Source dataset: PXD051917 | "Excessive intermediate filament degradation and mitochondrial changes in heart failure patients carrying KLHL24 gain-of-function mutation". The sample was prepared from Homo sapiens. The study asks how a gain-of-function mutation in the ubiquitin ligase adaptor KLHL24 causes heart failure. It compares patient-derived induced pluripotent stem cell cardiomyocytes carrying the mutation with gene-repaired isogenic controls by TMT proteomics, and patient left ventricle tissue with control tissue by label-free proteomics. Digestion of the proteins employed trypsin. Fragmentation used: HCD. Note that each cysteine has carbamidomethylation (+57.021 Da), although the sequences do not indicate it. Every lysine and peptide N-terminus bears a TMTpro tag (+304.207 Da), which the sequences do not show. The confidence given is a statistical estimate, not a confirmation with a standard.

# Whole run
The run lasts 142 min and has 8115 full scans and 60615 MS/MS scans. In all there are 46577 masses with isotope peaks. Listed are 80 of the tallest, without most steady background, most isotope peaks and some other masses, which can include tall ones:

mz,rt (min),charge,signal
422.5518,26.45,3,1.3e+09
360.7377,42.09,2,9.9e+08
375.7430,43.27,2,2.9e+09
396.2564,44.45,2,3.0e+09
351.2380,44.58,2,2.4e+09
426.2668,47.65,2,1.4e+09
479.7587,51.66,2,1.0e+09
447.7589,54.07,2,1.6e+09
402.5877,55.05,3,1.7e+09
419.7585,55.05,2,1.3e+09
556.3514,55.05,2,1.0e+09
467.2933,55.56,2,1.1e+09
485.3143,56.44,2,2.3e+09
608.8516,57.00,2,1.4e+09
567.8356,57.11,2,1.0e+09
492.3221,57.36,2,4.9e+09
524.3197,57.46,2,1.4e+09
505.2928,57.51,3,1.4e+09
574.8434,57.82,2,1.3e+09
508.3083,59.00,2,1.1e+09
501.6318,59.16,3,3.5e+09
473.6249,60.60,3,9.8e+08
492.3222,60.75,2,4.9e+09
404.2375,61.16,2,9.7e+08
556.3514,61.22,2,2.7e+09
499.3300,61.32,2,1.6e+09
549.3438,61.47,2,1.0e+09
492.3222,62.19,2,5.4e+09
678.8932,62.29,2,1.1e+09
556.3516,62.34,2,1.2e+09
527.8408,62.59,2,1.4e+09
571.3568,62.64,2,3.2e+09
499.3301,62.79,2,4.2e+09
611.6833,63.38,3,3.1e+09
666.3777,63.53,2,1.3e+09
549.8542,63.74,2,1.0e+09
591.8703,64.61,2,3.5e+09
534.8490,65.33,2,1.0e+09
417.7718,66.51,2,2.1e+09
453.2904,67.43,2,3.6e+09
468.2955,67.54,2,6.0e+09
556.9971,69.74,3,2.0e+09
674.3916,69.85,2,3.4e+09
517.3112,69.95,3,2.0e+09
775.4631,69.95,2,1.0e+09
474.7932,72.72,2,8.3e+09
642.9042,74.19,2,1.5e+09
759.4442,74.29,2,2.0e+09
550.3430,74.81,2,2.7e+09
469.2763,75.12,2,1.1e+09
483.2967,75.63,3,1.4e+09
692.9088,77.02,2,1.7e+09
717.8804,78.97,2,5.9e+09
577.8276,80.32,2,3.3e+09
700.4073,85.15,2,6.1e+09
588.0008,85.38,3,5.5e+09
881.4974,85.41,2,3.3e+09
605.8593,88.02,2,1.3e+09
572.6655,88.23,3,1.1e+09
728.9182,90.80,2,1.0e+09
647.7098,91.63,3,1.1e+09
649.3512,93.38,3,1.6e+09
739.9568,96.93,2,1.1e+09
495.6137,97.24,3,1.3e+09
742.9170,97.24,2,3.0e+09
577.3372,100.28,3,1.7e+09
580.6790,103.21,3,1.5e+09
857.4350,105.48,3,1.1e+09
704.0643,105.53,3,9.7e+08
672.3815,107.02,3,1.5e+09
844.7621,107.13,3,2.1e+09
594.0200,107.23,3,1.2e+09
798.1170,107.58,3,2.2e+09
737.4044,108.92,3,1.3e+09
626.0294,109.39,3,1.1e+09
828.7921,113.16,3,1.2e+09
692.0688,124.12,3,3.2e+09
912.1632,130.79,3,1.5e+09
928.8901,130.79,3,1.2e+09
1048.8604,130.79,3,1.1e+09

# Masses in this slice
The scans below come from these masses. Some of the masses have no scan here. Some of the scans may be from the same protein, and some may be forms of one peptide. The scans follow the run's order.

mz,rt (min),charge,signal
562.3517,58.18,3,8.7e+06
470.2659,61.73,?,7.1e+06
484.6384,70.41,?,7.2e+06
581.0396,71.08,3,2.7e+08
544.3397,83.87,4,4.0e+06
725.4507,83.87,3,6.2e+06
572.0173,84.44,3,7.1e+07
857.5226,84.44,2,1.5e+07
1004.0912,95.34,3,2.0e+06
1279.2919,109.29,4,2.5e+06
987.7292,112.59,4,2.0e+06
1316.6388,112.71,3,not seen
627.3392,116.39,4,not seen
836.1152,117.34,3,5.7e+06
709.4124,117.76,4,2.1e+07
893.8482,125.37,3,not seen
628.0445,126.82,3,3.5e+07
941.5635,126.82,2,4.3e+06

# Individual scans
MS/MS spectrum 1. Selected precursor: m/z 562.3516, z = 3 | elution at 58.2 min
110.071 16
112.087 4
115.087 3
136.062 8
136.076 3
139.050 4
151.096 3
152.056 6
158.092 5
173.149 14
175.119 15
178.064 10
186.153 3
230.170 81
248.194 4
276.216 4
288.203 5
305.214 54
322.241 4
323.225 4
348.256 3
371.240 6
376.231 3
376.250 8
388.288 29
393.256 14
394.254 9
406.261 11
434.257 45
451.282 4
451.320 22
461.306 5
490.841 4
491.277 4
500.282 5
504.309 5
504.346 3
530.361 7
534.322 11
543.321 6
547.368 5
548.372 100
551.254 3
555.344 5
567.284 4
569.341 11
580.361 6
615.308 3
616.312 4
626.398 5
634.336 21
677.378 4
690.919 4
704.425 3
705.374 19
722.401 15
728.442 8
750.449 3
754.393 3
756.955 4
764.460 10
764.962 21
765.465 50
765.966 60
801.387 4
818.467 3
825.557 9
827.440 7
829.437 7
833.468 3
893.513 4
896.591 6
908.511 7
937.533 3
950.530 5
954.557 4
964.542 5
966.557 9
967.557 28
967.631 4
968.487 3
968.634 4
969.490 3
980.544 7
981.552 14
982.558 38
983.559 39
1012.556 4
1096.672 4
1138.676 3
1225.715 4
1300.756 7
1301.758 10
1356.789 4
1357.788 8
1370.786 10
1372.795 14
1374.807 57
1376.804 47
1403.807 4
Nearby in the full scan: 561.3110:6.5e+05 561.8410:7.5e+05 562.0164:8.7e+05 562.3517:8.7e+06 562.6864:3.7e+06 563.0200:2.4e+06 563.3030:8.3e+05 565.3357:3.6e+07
Peaks accounted for:
- whole tag, 305.214
- a(1), 406.261
- b(1), 434.257
- y(1), 451.320
- y(3)(2+), 490.841
- y(2)-H2O, 530.361
- y(2), 548.372
- b(5)(2+), 569.341
- y(6)(2+), 626.398
- b(3), 634.336
- a(4), 677.378
- b(4), 705.374
Best hit: EEAAKPK, confident, 98%

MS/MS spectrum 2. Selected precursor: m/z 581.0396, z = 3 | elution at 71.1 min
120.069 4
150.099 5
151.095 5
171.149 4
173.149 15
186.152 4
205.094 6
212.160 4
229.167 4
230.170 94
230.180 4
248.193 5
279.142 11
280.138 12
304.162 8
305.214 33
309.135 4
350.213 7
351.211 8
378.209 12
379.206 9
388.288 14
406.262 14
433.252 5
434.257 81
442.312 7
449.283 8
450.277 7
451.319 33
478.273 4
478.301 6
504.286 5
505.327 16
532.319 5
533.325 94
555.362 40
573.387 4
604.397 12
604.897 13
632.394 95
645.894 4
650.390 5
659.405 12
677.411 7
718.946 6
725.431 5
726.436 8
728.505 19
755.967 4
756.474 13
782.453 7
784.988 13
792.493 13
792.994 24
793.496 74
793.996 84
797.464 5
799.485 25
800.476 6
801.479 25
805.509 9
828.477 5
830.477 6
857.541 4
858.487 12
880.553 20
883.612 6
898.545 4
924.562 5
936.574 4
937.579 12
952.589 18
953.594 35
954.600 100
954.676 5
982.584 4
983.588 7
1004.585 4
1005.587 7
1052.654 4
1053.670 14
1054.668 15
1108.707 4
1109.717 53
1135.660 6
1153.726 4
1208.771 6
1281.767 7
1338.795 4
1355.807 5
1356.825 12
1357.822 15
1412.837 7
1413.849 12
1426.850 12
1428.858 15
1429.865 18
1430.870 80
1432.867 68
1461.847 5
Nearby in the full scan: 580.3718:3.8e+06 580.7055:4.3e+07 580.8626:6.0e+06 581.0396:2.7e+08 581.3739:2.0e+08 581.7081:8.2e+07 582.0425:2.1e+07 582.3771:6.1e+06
Peaks accounted for:
- whole tag, 305.214
- a(1), 406.262
- b(1), 434.257
- y(2)(2+), 442.312
- y(1), 451.319
- a(2), 505.327
- b(2), 533.325
- y(4)(2+), 555.362
- a(3), 604.397
- y(5)(2+), 604.897
- b(3), 632.394
- b(6)(2+), 645.894
- internal PEK, 659.405
- b(5), 858.487
- y(4), 1109.717
Best hit: EVVPEKK, fairly confident, 90%

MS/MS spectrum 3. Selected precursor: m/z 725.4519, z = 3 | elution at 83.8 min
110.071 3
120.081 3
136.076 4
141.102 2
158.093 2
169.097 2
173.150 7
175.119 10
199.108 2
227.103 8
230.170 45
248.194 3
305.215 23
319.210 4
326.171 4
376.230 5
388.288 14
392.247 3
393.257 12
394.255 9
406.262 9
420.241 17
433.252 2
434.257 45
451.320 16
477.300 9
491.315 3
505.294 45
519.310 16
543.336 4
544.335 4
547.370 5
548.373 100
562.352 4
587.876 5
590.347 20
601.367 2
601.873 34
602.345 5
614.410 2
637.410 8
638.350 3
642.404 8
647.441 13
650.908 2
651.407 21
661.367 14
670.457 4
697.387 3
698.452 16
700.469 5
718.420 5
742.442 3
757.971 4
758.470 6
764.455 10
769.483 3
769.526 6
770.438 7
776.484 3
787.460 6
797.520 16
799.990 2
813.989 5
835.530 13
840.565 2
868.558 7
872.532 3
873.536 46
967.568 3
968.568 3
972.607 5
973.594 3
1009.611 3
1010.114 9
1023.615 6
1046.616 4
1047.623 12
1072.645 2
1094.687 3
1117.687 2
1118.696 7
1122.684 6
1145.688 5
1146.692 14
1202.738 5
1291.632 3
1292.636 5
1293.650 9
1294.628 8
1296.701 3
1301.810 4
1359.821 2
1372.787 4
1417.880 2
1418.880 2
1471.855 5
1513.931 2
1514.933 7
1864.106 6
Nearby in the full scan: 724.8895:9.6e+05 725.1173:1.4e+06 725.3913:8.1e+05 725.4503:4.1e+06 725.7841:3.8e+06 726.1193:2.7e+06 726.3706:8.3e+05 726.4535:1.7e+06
Peaks accounted for:
- internal AP-CO, 141.102
- internal AP, 169.097
- internal PE-CO, 199.108
- internal PE, 227.103
- whole tag, 305.215
- internal VPE, 326.171
- a(1), 406.262
- b(1), 434.257
- y(1), 451.320
- a(2), 477.300
- b(2), 505.294
- y(2), 548.373
- b(6)(2+), 601.873
- b(3), 602.345
- b(7)-H2O(2+), 642.404
- y(3), 647.441
- b(7)(2+), 651.407
- internal PPAK, 698.452
- internal PAKV, 700.469
- a(5), 742.442
- y(4)-H2O, 758.470
- b(9)(2+), 764.455
- b(5), 770.438
- y(4), 776.484
- internal PPAKV, 797.520
- b(10)(2+), 813.989
- y(10)(2+), 835.530
- y(5), 873.536
- y(6), 972.607
- b(6), 1202.738
- b(7), 1301.810
Best hit: EAPPAKVPEVPK, confident, 99%

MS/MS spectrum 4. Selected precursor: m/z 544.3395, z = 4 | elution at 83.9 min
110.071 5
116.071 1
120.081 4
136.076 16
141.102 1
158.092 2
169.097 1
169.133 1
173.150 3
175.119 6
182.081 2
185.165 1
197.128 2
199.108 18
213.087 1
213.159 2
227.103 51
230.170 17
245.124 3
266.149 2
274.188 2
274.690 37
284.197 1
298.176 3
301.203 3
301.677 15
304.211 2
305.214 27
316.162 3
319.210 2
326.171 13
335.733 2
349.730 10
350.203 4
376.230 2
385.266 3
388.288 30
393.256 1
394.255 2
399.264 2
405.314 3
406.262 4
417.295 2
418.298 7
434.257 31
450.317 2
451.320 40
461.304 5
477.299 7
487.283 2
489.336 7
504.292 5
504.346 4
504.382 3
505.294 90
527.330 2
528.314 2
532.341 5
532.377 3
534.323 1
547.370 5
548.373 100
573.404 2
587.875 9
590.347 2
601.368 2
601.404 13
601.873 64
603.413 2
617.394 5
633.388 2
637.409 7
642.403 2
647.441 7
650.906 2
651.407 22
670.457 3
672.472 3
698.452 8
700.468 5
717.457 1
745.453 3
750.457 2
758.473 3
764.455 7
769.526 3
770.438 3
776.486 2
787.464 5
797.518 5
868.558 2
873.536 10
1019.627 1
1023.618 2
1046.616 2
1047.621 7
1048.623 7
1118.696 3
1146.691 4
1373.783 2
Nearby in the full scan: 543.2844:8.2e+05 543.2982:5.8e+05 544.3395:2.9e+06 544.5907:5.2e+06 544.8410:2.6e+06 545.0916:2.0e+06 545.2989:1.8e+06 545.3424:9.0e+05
Same neutral mass as scan 3, in a different charge state and at about the same time. Shared peaks include that scan's b(6)(2+), b(7)(2+), b(9)(2+), y(1), y(2), y(3), y(4) and y(5).
Peaks accounted for:
- internal AP-CO, 141.102
- internal AP, 169.097
- internal VP-CO, 169.133
- internal VP, 197.128
- internal PE-CO, 199.108
- internal PE, 227.103
- internal APP, 266.149
- y(2)(2+), 274.690
- whole tag, 305.214
- internal VPE, 326.171
- a(1), 406.262
- b(1), 434.257
- y(1), 451.320
- a(2), 477.299
- b(2)-H2O, 487.283
- internal AK, 504.346
- internal KV-CO, 504.382
- b(2), 505.294
- internal KV, 532.377
- y(2), 548.373
- internal PAK, 601.404
- b(6)(2+), 601.873
- internal AKV, 603.413
- b(7)-H2O(2+), 642.403
- y(3), 647.441
- b(7)(2+), 651.407
- internal PPAK, 698.452
- internal PAKV, 700.468
- y(4)-H2O, 758.473
- b(9)(2+), 764.455
- b(5), 770.438
- y(4), 776.486
- internal PPAKV, 797.518
- y(5), 873.536
Best hit: EAPPAKVPEVPK, confident, 99%

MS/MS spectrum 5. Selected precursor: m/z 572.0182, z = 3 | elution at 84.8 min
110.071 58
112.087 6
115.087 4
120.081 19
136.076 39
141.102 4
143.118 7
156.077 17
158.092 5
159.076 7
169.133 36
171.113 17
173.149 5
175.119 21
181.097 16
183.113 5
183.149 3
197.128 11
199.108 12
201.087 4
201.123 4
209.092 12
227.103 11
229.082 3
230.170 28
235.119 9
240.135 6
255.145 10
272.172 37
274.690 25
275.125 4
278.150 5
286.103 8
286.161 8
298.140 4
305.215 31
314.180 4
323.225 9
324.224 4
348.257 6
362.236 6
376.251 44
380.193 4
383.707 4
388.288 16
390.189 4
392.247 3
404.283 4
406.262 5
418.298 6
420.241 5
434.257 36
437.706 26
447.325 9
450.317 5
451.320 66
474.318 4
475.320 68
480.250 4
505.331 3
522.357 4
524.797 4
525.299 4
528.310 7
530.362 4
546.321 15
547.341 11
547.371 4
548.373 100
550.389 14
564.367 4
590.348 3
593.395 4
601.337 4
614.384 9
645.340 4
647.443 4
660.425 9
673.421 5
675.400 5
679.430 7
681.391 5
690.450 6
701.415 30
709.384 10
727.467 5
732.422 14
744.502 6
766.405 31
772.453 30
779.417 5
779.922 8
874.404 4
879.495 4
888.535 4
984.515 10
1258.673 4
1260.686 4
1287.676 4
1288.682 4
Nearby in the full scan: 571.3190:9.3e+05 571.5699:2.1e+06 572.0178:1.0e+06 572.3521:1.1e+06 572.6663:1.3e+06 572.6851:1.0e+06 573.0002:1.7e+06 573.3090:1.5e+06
Peaks accounted for:
- y(2)(2+), 274.690
- internal PEA, 298.140
- whole tag, 305.215
- y(3)(2+), 324.224
- a(1), 348.257
- b(1), 376.251
- a(2), 447.325
- y(1), 451.320
- b(2), 475.320
- y(2)-H2O, 530.362
- y(2), 548.373
- y(3), 647.443
- a(4), 673.421
- b(4), 701.415
- y(4)-NH3, 727.467
- b(5), 772.453
Best hit: AVPEAPTPVPK, confident, 99%

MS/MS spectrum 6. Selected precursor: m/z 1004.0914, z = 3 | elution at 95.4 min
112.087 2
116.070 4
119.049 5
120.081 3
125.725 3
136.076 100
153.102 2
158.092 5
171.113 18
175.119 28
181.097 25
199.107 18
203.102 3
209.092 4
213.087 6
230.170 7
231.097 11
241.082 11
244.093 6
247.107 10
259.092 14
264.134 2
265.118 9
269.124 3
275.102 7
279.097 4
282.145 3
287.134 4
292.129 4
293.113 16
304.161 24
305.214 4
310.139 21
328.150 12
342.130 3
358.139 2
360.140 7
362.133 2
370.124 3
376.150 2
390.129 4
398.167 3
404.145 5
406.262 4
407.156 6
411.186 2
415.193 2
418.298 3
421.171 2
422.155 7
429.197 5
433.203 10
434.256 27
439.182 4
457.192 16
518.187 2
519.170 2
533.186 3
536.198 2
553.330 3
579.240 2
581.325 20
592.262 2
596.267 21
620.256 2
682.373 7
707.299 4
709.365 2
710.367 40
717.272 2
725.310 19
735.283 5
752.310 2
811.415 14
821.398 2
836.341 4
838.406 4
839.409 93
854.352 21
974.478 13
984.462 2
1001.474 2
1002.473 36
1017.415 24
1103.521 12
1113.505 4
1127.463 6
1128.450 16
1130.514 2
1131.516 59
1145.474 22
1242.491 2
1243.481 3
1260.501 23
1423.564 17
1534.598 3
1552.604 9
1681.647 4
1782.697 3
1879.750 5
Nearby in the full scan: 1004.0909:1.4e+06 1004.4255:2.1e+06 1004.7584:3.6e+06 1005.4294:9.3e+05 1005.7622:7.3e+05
Peaks accounted for:
- imm R-NH3, 112.087
- imm F, 120.081
- imm Y, 136.076
- y(1)-NH3, 158.092
- internal PT-CO, 171.113
- y(1), 175.119
- internal PT-H2O, 181.097
- internal PT, 199.107
- internal TE-CO, 203.102
- internal TE-H2O, 213.087
- internal TE, 231.097
- internal EE-H2O, 241.082
- internal DQ, 244.093
- internal EE, 259.092
- internal QY-CO, 264.134
- internal EY-CO, 265.118
- internal EY-H2O, 275.102
- internal YD, 279.097
- y(2)-NH3, 287.134
- internal QY, 292.129
- internal EY, 293.113
- y(2), 304.161
- whole tag, 305.214
- internal EPT-H2O, 310.139
- internal EPT, 328.150
- internal TEE-H2O, 342.130
- internal TEE, 360.140
- internal EEY-H2O, 404.145
- a(1), 406.262
- internal YDQ, 407.156
- y(3)-H2O, 415.193
- internal QYE, 421.171
- internal EEY, 422.155
- y(3), 433.203
- b(1), 434.256
- internal EPTE, 457.192
- internal EYDQ, 536.198
- a(2), 553.330
- y(4)-NH3, 579.240
- b(2), 581.325
- y(4), 596.267
- internal PTEEY, 620.256
- a(3), 682.373
- y(5)-H2O, 707.299
- b(3), 710.367
- y(5), 725.310
- internal PTEEYD, 735.283
- a(4), 811.415
- b(4)-H2O, 821.398
- y(6)-H2O, 836.341
- b(4), 839.409
- y(6), 854.352
- a(5), 974.478
- b(5)-H2O, 984.462
- b(5), 1002.473
- y(7), 1017.415
- a(6), 1103.521
- b(6)-H2O, 1113.505
- y(8)-H2O, 1127.463
- y(8)-NH3, 1128.450
- b(6), 1131.516
- y(8), 1145.474
- y(9)-H2O, 1242.491
- y(9)-NH3, 1243.481
- y(9), 1260.501
- y(10), 1423.564
- y(11)-H2O, 1534.598
- y(11), 1552.604
- y(12), 1681.647
- y(13), 1782.697
- y(14), 1879.750
Best hit: EFEEYEPTEEYDQYEEYEER, confident, 99%

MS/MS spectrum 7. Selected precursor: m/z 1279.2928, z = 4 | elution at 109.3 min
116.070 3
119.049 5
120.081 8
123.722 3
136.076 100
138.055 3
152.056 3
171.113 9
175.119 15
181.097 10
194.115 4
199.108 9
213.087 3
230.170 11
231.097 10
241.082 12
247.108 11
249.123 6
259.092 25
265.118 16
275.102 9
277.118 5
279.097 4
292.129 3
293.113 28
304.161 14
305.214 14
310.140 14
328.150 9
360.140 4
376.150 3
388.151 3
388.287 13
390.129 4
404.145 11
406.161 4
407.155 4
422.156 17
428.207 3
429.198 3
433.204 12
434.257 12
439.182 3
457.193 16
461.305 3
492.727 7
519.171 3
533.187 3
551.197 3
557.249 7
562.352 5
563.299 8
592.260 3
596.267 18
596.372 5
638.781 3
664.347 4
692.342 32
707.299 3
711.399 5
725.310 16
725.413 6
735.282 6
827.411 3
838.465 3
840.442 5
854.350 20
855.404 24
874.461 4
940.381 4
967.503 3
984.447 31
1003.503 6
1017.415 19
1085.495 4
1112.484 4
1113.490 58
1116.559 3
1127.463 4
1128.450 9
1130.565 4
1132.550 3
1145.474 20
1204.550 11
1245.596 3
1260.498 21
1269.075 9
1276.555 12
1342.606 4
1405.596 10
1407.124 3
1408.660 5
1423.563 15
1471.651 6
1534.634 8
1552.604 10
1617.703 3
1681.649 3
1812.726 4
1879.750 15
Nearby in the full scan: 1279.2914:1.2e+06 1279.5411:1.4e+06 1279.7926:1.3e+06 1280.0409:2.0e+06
Peaks accounted for:
- imm F, 120.081
- imm Y, 136.076
- internal PT-CO, 171.113
- y(1), 175.119
- internal PT-H2O, 181.097
- internal PT, 199.108
- internal TE-H2O, 213.087
- internal TE, 231.097
- internal EE-H2O, 241.082
- internal EF-CO, 249.123
- internal EE, 259.092
- internal EY-CO, 265.118
- internal EY-H2O, 275.102
- internal EF, 277.118
- internal YD, 279.097
- internal QY, 292.129
- internal EY, 293.113
- y(2), 304.161
- whole tag, 305.214
- internal EPT-H2O, 310.140
- internal EPT, 328.150
- internal TEE, 360.140
- internal EFE-H2O, 388.151
- internal EEY-H2O, 404.145
- internal EFE, 406.161
- internal YDQ, 407.155
- internal EEY, 422.156
- y(3), 433.204
- b(1), 434.257
- internal EPTE, 457.193
- internal EEYE, 551.197
- internal KE, 562.352
- b(2), 563.299
- y(4), 596.267
- internal YK, 596.372
- a(3), 664.347
- b(3), 692.342
- y(5)-H2O, 707.299
- internal DYK, 711.399
- y(5), 725.310
- internal YKE, 725.413
- internal PTEEYD, 735.282
- a(4), 827.411
- internal KEFE, 838.465
- internal DYKE, 840.442
- y(6), 854.350
- b(4), 855.404
- internal YDYK, 874.461
- y(14)(2+), 940.381
- b(5), 984.447
- y(7), 1017.415
- a(6), 1085.495
- b(6), 1113.490
- y(8)-H2O, 1127.463
- y(8)-NH3, 1128.450
- y(8), 1145.474
- b(13)(2+), 1204.550
- y(9), 1260.498
- b(14)(2+), 1269.075
- b(7), 1276.555
- b(15)(2+), 1342.606
- b(8), 1405.596
- b(16)(2+), 1407.124
- y(10), 1423.563
- b(17)(2+), 1471.651
- b(9), 1534.634
- y(11), 1552.604
- b(19)(2+), 1617.703
- y(12), 1681.649
- b(11), 1812.726
- y(14), 1879.750
Best hit: EEEYEEYEEYDYKEFEEYEPTEEYDQYEEYEER via the M+1 peak, confident, 99%

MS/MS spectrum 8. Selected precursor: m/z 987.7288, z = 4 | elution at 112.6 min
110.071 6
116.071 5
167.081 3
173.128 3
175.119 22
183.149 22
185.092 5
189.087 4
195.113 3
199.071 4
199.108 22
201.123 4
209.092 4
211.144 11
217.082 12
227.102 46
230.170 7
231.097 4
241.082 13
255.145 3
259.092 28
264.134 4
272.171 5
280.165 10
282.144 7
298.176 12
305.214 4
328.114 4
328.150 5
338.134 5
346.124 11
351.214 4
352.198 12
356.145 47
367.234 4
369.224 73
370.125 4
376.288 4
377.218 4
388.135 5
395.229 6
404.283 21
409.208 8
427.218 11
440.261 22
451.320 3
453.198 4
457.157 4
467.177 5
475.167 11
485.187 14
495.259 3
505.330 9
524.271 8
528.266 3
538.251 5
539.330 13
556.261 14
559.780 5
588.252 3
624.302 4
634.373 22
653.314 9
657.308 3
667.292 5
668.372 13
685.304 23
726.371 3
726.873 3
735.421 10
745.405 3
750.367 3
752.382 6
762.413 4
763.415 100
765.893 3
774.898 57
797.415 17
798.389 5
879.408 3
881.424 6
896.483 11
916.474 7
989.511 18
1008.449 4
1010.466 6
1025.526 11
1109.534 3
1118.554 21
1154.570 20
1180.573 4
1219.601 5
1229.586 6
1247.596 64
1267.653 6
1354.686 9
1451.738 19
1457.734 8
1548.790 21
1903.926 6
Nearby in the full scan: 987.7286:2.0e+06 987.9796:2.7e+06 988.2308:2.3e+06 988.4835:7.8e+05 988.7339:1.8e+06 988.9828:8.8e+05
Peaks accounted for:
- internal PS-H2O, 167.081
- internal IS-CO, 173.128
- y(1), 175.119
- internal PI-CO, 183.149
- internal PS, 185.092
- internal SE-CO, 189.087
- internal PP, 195.113
- internal SE-H2O, 199.071
- internal EP-CO, 199.108
- internal IS, 201.123
- internal EP-H2O, 209.092
- internal PI, 211.144
- internal SE, 217.082
- internal EP, 227.102
- internal TE, 231.097
- internal EE-H2O, 241.082
- y(2)-NH3, 255.145
- internal EE, 259.092
- internal PPS-H2O, 264.134
- y(2), 272.171
- internal PIS-H2O, 280.165
- internal PPS, 282.144
- internal PIS, 298.176
- whole tag, 305.214
- internal SEE-H2O, 328.114
- internal EEP-H2O, 338.134
- internal SEE, 346.124
- y(3)-H2O, 351.214
- y(3)-NH3, 352.198
- internal EEP, 356.145
- y(3), 369.224
- internal EEE-H2O, 370.125
- a(1), 376.288
- internal EEE, 388.135
- internal PPSI, 395.229
- b(1), 404.283
- internal EPIS, 427.218
- y(4), 440.261
- internal PEEP, 453.198
- internal SEEE, 475.167
- internal EEPE, 485.187
- b(2), 505.330
- internal PPSIE, 524.271
- y(5), 539.330
- internal PISEE, 556.261
- b(3), 634.373
- internal PPSIEE, 653.314
- y(6), 668.372
- internal PISEEE, 685.304
- y(13)(2+), 726.371
- y(13)(2+) iso1, 726.873
- a(4), 735.421
- b(4)-H2O, 745.405
- b(4), 763.415
- y(14)-H2O(2+), 765.893
- y(14)(2+), 774.898
- y(7), 797.415
- y(8), 896.483
- b(6), 989.511
- y(9), 1025.526
- b(7), 1118.554
- y(10), 1154.570
- a(8), 1219.601
- b(8)-H2O, 1229.586
- b(8), 1247.596
- y(11), 1267.653
- y(12), 1354.686
- y(13), 1451.738
- b(10), 1457.734
- y(14), 1548.790
- y(17), 1903.926
Best hit: VTEEPEEEPISEEEIPEEPPSIEEVEEVAPPR, confident, 99%

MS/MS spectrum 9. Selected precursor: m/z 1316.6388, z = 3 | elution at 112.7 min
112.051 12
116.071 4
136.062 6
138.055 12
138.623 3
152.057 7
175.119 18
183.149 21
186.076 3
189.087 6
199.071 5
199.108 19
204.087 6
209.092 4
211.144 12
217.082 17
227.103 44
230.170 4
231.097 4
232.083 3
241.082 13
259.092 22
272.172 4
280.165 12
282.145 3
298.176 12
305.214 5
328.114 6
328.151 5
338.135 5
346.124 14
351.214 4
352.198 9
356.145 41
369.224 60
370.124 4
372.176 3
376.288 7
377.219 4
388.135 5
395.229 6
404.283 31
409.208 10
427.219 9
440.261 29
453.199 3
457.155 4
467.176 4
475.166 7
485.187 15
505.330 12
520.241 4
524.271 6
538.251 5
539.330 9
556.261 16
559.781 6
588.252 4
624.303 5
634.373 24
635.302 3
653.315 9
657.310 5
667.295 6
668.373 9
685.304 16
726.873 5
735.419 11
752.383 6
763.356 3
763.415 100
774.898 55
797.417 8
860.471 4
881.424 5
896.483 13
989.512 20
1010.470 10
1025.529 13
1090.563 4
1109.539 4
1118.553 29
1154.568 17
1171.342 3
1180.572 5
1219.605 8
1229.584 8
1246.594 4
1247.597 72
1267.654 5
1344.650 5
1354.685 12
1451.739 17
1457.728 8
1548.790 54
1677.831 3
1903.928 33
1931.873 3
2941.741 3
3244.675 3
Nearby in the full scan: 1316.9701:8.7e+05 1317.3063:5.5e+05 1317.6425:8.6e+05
Same neutral mass as scan 8, at another charge and at about the same time. Shared peaks include scan 8's y(9), y(10), y(11), y(12), y(13), y(14), y(14)(2+) and y(17).
Peaks accounted for:
- y(1), 175.119
- internal PI-CO, 183.149
- internal SE-CO, 189.087
- internal SE-H2O, 199.071
- internal EP-CO, 199.108
- internal EP-H2O, 209.092
- internal PI, 211.144
- internal SE, 217.082
- internal EP, 227.103
- internal TE, 231.097
- internal EE-H2O, 241.082
- internal EE, 259.092
- y(2), 272.172
- internal PIS-H2O, 280.165
- internal PPS, 282.145
- internal PIS, 298.176
- whole tag, 305.214
- internal SEE-H2O, 328.114
- internal EEP-H2O, 338.135
- internal SEE, 346.124
- y(3)-H2O, 351.214
- y(3)-NH3, 352.198
- internal EEP, 356.145
- y(3), 369.224
- internal EEE-H2O, 370.124
- internal EEI, 372.176
- a(1), 376.288
- internal EEE, 388.135
- internal PPSI, 395.229
- b(1), 404.283
- internal EPIS, 427.219
- y(4), 440.261
- internal PEEP, 453.199
- internal SEEE, 475.166
- internal EEPE, 485.187
- b(2), 505.330
- internal PPSIE, 524.271
- y(5), 539.330
- internal PISEE, 556.261
- b(3), 634.373
- internal PPSIEE, 653.315
- y(6), 668.373
- internal PISEEE, 685.304
- a(4), 735.419
- b(4), 763.415
- y(14)(2+), 774.898
- y(7), 797.417
- b(5), 860.471
- y(8), 896.483
- b(6), 989.512
- y(9), 1025.529
- a(7), 1090.563
- b(7), 1118.553
- y(10), 1154.568
- a(8), 1219.605
- b(8)-H2O, 1229.584
- b(8), 1247.597
- y(11), 1267.654
- b(9), 1344.650
- y(12), 1354.685
- y(13), 1451.739
- b(10), 1457.728
- y(14), 1548.790
- y(15), 1677.831
- y(17), 1903.928
Best hit: VTEEPEEEPISEEEIPEEPPSIEEVEEVAPPR, confident, 99%

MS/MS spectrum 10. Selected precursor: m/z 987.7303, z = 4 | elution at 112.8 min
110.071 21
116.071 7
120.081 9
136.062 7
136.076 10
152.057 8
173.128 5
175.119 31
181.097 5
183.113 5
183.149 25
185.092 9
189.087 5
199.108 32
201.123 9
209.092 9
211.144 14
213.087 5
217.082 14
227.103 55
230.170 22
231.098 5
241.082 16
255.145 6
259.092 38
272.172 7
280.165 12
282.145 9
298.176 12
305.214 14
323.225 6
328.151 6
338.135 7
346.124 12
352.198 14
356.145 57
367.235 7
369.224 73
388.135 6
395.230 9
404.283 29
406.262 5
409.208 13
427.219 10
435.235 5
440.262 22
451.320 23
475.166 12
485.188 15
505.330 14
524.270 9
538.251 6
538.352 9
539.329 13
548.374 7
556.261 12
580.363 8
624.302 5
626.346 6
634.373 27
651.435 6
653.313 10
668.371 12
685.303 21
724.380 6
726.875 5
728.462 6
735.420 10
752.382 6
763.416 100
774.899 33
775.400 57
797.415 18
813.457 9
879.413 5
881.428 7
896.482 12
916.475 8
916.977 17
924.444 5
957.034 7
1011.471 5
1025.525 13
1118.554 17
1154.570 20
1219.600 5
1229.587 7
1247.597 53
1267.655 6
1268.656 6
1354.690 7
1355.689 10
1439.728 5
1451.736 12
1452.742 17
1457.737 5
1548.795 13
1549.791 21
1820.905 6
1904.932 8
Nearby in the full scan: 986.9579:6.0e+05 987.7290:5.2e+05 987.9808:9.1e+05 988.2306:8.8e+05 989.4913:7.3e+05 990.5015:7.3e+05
The same neutral mass as scan 9, in a different charge state and at about the same time. Recurring here: scan 9's y(8), y(9), y(10), y(11), y(12), y(13), y(14) and y(14)(2+).
Peaks accounted for:
- y(1), 175.119
- y(2)-NH3, 255.145
- y(2), 272.172
- internal PIS-H2O, 280.165
- internal PPS, 282.145
- internal PIS, 298.176
- whole tag, 305.214
- internal EEP-H2O, 338.135
- internal SEE, 346.124
- y(3)-NH3, 352.198
- internal EEP, 356.145
- y(3), 369.224
- internal EEE, 388.135
- internal PPSI, 395.230
- b(1), 404.283
- internal EPIS, 427.219
- y(4), 440.262
- internal SEEE, 475.166
- internal EEPE, 485.188
- b(2), 505.330
- internal PPSIE, 524.270
- y(5), 539.329
- internal PISEE, 556.261
- b(3), 634.373
- internal PPSIEE, 653.313
- y(6), 668.371
- internal PISEEE, 685.303
- a(4), 735.420
- b(4), 763.416
- y(14)(2+), 774.899
- y(14)(2+) iso1, 775.400
- y(7), 797.415
- y(8), 896.482
- y(9), 1025.525
- b(7), 1118.554
- y(10), 1154.570
- a(8), 1219.600
- b(8)-H2O, 1229.587
- b(8), 1247.597
- y(11), 1267.655
- y(11) iso1, 1268.656
- y(12), 1354.690
- y(12) iso1, 1355.689
- b(10)-H2O, 1439.728
- y(13), 1451.736
- y(13) iso1, 1452.742
- b(10), 1457.737
- y(14), 1548.795
- y(14) iso1, 1549.791
Best hit: VTEEPEEEPISEEEIPEEPPSIEEVEEVAPPR, confident, 99%

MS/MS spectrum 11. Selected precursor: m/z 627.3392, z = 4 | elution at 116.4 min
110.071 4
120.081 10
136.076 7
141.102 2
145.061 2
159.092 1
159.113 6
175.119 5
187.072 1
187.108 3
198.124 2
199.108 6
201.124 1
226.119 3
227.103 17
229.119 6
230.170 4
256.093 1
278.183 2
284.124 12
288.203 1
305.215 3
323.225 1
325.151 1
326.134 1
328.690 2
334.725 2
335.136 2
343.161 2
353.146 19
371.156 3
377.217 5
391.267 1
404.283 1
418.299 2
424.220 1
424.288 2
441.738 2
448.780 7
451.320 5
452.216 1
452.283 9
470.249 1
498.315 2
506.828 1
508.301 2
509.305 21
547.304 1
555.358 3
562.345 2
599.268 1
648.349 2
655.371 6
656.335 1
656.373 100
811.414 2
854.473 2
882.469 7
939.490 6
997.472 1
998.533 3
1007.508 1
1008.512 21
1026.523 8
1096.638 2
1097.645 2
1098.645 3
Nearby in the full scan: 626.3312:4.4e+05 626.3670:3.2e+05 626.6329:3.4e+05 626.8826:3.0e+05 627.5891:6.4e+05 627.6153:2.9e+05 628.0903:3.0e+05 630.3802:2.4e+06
Peaks accounted for:
- imm H, 110.071
- imm Y, 136.076
- y(1), 175.119
- b(2)(2+), 278.183
- y(2), 288.203
- whole tag, 305.215
- b(3)(2+), 334.725
- b(4)(2+), 391.267
- b(1), 418.299
- b(5)(2+), 448.780
- b(6)(2+), 498.315
- y(4), 547.304
- b(2), 555.358
- b(7)(2+), 562.345
- y(5), 648.349
- y(6), 811.414
- y(8), 997.472
Best hit: LHIIDVQLSDAGEYTCVLR, fairly confident, 90%

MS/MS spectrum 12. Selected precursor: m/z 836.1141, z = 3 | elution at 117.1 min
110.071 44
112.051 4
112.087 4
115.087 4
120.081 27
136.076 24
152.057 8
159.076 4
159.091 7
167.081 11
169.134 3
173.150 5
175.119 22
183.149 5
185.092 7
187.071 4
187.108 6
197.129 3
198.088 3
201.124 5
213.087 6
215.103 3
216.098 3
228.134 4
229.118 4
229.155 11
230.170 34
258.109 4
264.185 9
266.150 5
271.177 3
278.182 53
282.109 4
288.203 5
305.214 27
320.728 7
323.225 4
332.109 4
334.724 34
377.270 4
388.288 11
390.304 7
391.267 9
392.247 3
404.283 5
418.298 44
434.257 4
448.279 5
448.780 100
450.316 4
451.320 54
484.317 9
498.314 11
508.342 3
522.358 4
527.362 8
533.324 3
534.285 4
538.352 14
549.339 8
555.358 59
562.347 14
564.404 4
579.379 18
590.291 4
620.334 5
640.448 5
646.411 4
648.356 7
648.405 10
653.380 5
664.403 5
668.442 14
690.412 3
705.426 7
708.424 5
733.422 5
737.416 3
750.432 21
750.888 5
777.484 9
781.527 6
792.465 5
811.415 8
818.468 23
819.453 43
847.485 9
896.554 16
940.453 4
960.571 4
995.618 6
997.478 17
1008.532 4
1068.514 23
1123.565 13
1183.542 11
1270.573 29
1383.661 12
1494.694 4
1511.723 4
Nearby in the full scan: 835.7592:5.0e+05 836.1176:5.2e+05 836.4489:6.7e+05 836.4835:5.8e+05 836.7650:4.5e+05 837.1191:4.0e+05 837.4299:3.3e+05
The same neutral mass as scan 11, at another charge. Recurring here: that scan's b(5)(2+), b(6)(2+), b(7)(2+), y(1), y(2), y(5), y(6) and y(8).
Peaks accounted for:
- imm H, 110.071
- imm R-NH3, 112.087
- imm Y, 136.076
- internal DA-CO, 159.076
- y(1), 175.119
- internal DA, 187.071
- internal DV-CO, 187.108
- internal LS, 201.124
- internal DV, 215.103
- internal VQ, 228.134
- internal ID, 229.118
- internal AGE, 258.109
- y(2)-NH3, 271.177
- b(2)(2+), 278.182
- y(2), 288.203
- whole tag, 305.214
- b(3)(2+), 334.724
- a(1), 390.304
- b(4)(2+), 391.267
- b(1), 418.298
- b(5)(2+), 448.780
- b(6)(2+), 498.314
- a(2), 527.362
- b(2), 555.358
- b(7)(2+), 562.347
- a(3), 640.448
- y(5), 648.356
- b(3), 668.442
- b(4), 781.527
- y(6), 811.415
- b(5), 896.554
- y(7), 940.453
- b(6), 995.618
- y(8), 997.478
- y(9), 1068.514
- y(10), 1183.542
- y(11), 1270.573
- y(12), 1383.661
- y(13)-NH3, 1494.694
- y(13), 1511.723
Best hit: LHIIDVQLSDAGEYTCVLR, confident, 99%
Likely co-fragmented peptide: IMVGSTDDPSVFSLPDSK, charge 3, m/z 835.11; its peaks: y(1) 451.320, y(2) 538.352, b(2) 549.339, b(3) 648.405, y(3) 653.380, b(4) 705.426, y(4) 750.432, b(5) 792.465, b(7) 1008.532, b(8) 1123.565

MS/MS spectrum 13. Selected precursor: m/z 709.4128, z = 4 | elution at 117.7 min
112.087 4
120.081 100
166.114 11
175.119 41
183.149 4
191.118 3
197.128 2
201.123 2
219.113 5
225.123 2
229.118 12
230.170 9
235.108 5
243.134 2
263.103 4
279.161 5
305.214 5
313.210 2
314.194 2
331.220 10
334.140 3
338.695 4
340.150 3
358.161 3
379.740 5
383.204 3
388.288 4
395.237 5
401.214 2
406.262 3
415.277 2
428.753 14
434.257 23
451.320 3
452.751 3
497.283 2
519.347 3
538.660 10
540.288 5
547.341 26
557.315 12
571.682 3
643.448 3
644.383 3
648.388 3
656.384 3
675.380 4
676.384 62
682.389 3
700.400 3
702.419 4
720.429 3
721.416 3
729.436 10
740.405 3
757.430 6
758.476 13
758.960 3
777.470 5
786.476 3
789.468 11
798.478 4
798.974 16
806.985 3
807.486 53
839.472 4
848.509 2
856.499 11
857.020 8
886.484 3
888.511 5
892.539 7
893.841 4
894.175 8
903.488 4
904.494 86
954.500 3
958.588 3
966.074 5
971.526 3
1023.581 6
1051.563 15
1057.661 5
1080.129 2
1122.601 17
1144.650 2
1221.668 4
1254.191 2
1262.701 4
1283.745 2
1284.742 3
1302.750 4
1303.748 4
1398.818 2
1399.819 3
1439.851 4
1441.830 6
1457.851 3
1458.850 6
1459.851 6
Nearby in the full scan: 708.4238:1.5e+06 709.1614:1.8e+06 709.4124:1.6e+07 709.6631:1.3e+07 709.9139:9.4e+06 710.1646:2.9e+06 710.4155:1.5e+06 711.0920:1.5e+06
Peaks accounted for:
- imm R-NH3, 112.087
- imm F, 120.081
- y(2)(2+), 166.114
- y(1), 175.119
- internal FA-CO, 191.118
- internal VP, 197.128
- internal VT, 201.123
- internal FA, 219.113
- internal IE-H2O, 225.123
- internal LD, 229.118
- internal DF-CO, 235.108
- internal IE, 243.134
- internal DF, 263.103
- y(4)(2+), 279.161
- whole tag, 305.214
- y(2)-H2O, 313.210
- y(2)-NH3, 314.194
- y(2), 331.220
- internal DFA, 334.140
- internal ELD-H2O, 340.150
- internal ELD, 358.161
- internal PER, 383.204
- a(1), 406.262
- y(7)(2+), 428.753
- b(1), 434.257
- a(2), 519.347
- y(11)(3+), 538.660
- y(4)-NH3, 540.288
- b(2), 547.341
- y(4), 557.315
- y(12)(3+), 571.682
- internal PLK, 643.448
- y(14)(3+), 644.383
- a(3), 648.388
- y(5), 656.384
- b(3), 676.384
- y(9)(2+), 702.419
- y(6)-NH3, 740.405
- y(6), 757.430
- internal PLKD, 758.476
- y(10)(2+), 758.960
- b(4), 789.468
- y(11)-H2O(2+), 798.478
- y(11)-NH3(2+), 798.974
- y(11)(2+), 807.486
- y(7)-NH3, 839.472
- y(12)-NH3(2+), 848.509
- y(7), 856.499
- y(12)(2+), 857.020
- b(5)-H2O, 886.484
- y(13)(2+), 892.539
- b(5), 904.494
- y(8)-NH3, 954.500
- internal PLKDVT, 958.588
- y(14)(2+), 966.074
- y(8), 971.526
- y(15)(2+), 1023.581
- b(6), 1051.563
- y(16)(2+), 1080.129
- b(7), 1122.601
- y(17)(2+), 1144.650
- b(8), 1221.668
Best hit: EIELDFAVPLKDVTVPERR, confident, 99%

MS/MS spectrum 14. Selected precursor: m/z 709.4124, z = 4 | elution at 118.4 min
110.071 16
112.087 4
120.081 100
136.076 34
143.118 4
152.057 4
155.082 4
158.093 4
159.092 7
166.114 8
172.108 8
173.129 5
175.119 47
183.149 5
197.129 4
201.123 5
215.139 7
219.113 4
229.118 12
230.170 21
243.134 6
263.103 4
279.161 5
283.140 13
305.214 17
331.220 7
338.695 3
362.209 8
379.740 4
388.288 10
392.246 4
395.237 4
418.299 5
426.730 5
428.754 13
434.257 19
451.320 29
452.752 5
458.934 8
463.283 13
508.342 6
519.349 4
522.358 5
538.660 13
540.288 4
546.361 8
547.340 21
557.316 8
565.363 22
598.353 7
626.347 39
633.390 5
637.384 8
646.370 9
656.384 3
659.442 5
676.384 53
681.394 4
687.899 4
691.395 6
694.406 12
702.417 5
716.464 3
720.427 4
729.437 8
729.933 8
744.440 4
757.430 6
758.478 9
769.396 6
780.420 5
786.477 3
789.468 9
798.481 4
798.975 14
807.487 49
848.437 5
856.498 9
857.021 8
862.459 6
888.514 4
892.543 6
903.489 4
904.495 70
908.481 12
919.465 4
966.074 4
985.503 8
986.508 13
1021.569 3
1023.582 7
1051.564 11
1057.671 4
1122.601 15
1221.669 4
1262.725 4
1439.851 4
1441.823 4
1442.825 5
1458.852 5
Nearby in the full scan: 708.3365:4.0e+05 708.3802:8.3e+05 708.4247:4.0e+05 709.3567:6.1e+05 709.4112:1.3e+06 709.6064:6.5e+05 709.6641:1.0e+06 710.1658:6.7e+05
Same precursor as scan 13. Shared peaks include that scan's y(7)(2+), y(9)(2+), y(11)(2+), y(11)(3+), y(12)(2+), y(13)(2+), y(14)(2+) and y(15)(2+).
Peaks accounted for:
- imm R-NH3, 112.087
- imm F, 120.081
- y(1)-NH3, 158.093
- y(2)(2+), 166.114
- internal VT-CO, 173.129
- y(1), 175.119
- internal VP, 197.129
- internal VT, 201.123
- internal IE-CO, 215.139
- internal FA, 219.113
- internal LD, 229.118
- internal IE, 243.134
- internal DF, 263.103
- y(4)(2+), 279.161
- whole tag, 305.214
- y(2), 331.220
- y(7)(2+), 428.754
- b(1), 434.257
- a(2), 519.349
- y(11)(3+), 538.660
- y(4)-NH3, 540.288
- b(2), 547.340
- y(4), 557.316
- y(5), 656.384
- b(3), 676.384
- y(9)(2+), 702.417
- y(16)(3+), 720.427
- y(6), 757.430
- internal PLKD, 758.478
- b(4), 789.468
- y(11)-H2O(2+), 798.481
- y(11)-NH3(2+), 798.975
- y(11)(2+), 807.487
- y(7), 856.498
- y(12)(2+), 857.021
- y(13)(2+), 892.543
- b(5), 904.495
- y(14)(2+), 966.074
- y(15)(2+), 1023.582
- b(6), 1051.564
- b(7), 1122.601
- b(8), 1221.669
Best hit: EIELDFAVPLKDVTVPERR, confident, 99%

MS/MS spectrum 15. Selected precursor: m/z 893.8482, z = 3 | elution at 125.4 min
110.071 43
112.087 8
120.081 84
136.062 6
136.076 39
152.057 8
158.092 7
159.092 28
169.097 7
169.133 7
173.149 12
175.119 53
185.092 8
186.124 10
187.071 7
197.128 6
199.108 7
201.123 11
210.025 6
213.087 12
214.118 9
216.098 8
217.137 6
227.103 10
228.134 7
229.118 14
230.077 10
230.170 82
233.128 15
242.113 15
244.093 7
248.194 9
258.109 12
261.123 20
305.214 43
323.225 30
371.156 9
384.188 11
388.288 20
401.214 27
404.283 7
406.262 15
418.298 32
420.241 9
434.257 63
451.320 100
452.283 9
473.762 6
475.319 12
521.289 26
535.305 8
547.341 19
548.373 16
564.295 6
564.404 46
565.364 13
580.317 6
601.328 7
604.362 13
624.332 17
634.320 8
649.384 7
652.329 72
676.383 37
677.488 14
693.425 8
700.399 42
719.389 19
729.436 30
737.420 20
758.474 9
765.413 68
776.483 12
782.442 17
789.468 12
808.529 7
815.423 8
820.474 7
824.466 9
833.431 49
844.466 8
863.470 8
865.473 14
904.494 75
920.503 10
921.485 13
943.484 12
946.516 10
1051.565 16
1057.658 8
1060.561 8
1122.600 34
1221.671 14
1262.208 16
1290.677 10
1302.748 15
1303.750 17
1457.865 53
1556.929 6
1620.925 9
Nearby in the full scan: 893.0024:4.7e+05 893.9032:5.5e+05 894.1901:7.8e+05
Peaks accounted for:
- imm R-NH3, 112.087
- imm F, 120.081
- y(1)-NH3, 158.092
- y(1), 175.119
- whole tag, 305.214
- y(3)-NH3, 384.188
- y(3), 401.214
- a(1), 406.262
- b(1), 434.257
- b(2), 547.341
- y(5), 601.328
- b(3), 676.383
- y(6), 700.399
- y(10)(2+), 729.436
- internal PLKD, 758.474
- b(4), 789.468
- y(7), 815.423
- b(5), 904.494
- b(6), 1051.565
- b(7), 1122.600
- b(8), 1221.671
- y(10), 1457.865
- y(11), 1556.929
Best hit: EIELDFAVPLKDVTVPER via the M+1 peak, confident, 99%

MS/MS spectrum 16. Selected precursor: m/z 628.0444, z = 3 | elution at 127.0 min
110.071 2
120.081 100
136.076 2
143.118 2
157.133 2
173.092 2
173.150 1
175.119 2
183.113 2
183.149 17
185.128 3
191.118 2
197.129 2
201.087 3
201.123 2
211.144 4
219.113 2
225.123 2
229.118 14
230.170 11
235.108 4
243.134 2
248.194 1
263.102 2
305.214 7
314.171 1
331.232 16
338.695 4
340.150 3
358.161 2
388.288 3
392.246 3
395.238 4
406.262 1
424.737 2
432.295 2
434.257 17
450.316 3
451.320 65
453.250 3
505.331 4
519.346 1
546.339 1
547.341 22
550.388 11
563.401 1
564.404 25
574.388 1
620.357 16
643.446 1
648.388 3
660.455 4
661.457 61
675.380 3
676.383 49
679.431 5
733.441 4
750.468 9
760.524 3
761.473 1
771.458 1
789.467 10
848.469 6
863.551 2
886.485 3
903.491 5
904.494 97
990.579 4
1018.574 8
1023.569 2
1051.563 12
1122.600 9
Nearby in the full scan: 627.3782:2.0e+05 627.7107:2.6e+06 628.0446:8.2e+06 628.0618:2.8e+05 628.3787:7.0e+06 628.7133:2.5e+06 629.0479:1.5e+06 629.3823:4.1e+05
Against scan 14, this peptide measures about 952.51 Da lighter. The peaks in common include that scan's b(1), b(2), b(3), b(4), b(5), b(6) and b(7). Moved by the same mass, divided by the ion's charge: that scan's y(11)(2+) to 331.232 (y(3)(2+) here).
Peaks accounted for:
- imm F, 120.081
- internal PL-CO, 183.149
- internal FA-CO, 191.118
- internal VP, 197.129
- internal LD-CO, 201.123
- internal PL, 211.144
- internal FA, 219.113
- internal IE-H2O, 225.123
- internal LD, 229.118
- internal DF-CO, 235.108
- internal IE, 243.134
- internal DF, 263.102
- whole tag, 305.214
- y(3)(2+), 331.232
- internal ELD-H2O, 340.150
- internal ELD, 358.161
- a(1), 406.262
- b(1), 434.257
- y(1), 451.320
- a(2), 519.346
- b(2), 547.341
- y(2), 564.404
- y(3)-H2O, 643.446
- a(3), 648.388
- y(3), 661.457
- b(3), 676.383
- y(4), 760.524
- a(4), 761.473
- b(4)-H2O, 771.458
- b(4), 789.467
- b(5)-H2O, 886.485
- b(5), 904.494
- a(6), 1023.569
- b(6), 1051.563
- b(7), 1122.600
Best hit: EIELDFAVPLK, confident, 99%

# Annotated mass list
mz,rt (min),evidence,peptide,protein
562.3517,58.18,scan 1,EEAAKPK,TTN
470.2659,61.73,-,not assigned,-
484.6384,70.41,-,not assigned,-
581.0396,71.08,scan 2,EVVPEKK,TTN
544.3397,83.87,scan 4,EAPPAKVPEVPK,TTN
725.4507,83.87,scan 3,EAPPAKVPEVPK,TTN
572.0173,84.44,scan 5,AVPEAPTPVPK,TTN
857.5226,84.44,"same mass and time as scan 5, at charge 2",AVPEAPTPVPK,TTN
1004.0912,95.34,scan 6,EFEEYEPTEEYDQYEEYEER,TTN
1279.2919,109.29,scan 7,EEEYEEYEEYDYKEFEEYEPTEEYDQYEEYEER via the M+1 peak,TTN
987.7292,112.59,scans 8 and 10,VTEEPEEEPISEEEIPEEPPSIEEVEEVAPPR,TTN
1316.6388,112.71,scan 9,VTEEPEEEPISEEEIPEEPPSIEEVEEVAPPR,TTN
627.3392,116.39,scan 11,LHIIDVQLSDAGEYTCVLR,TTN
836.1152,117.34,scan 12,LHIIDVQLSDAGEYTCVLR,TTN
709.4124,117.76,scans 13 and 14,EIELDFAVPLKDVTVPERR,TTN
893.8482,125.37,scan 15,EIELDFAVPLKDVTVPER via the M+1 peak,TTN
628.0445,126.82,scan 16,EIELDFAVPLK,TTN
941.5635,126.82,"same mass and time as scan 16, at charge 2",EIELDFAVPLK,TTN

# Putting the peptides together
- Scans 1, 2, 3, 4, 5, 6, 7, 8, 9, 10, 11, 12, 13, 14, 15 and 16: 11 peptides of Titin (TTN, Q8WZ42). These scans cover residues 10669-10701, 10899-10910, 11164-11195, 11203-11213, 11430-11436, 11991-11997, 12102-12120 and 12410-12428 of its 34350 residues.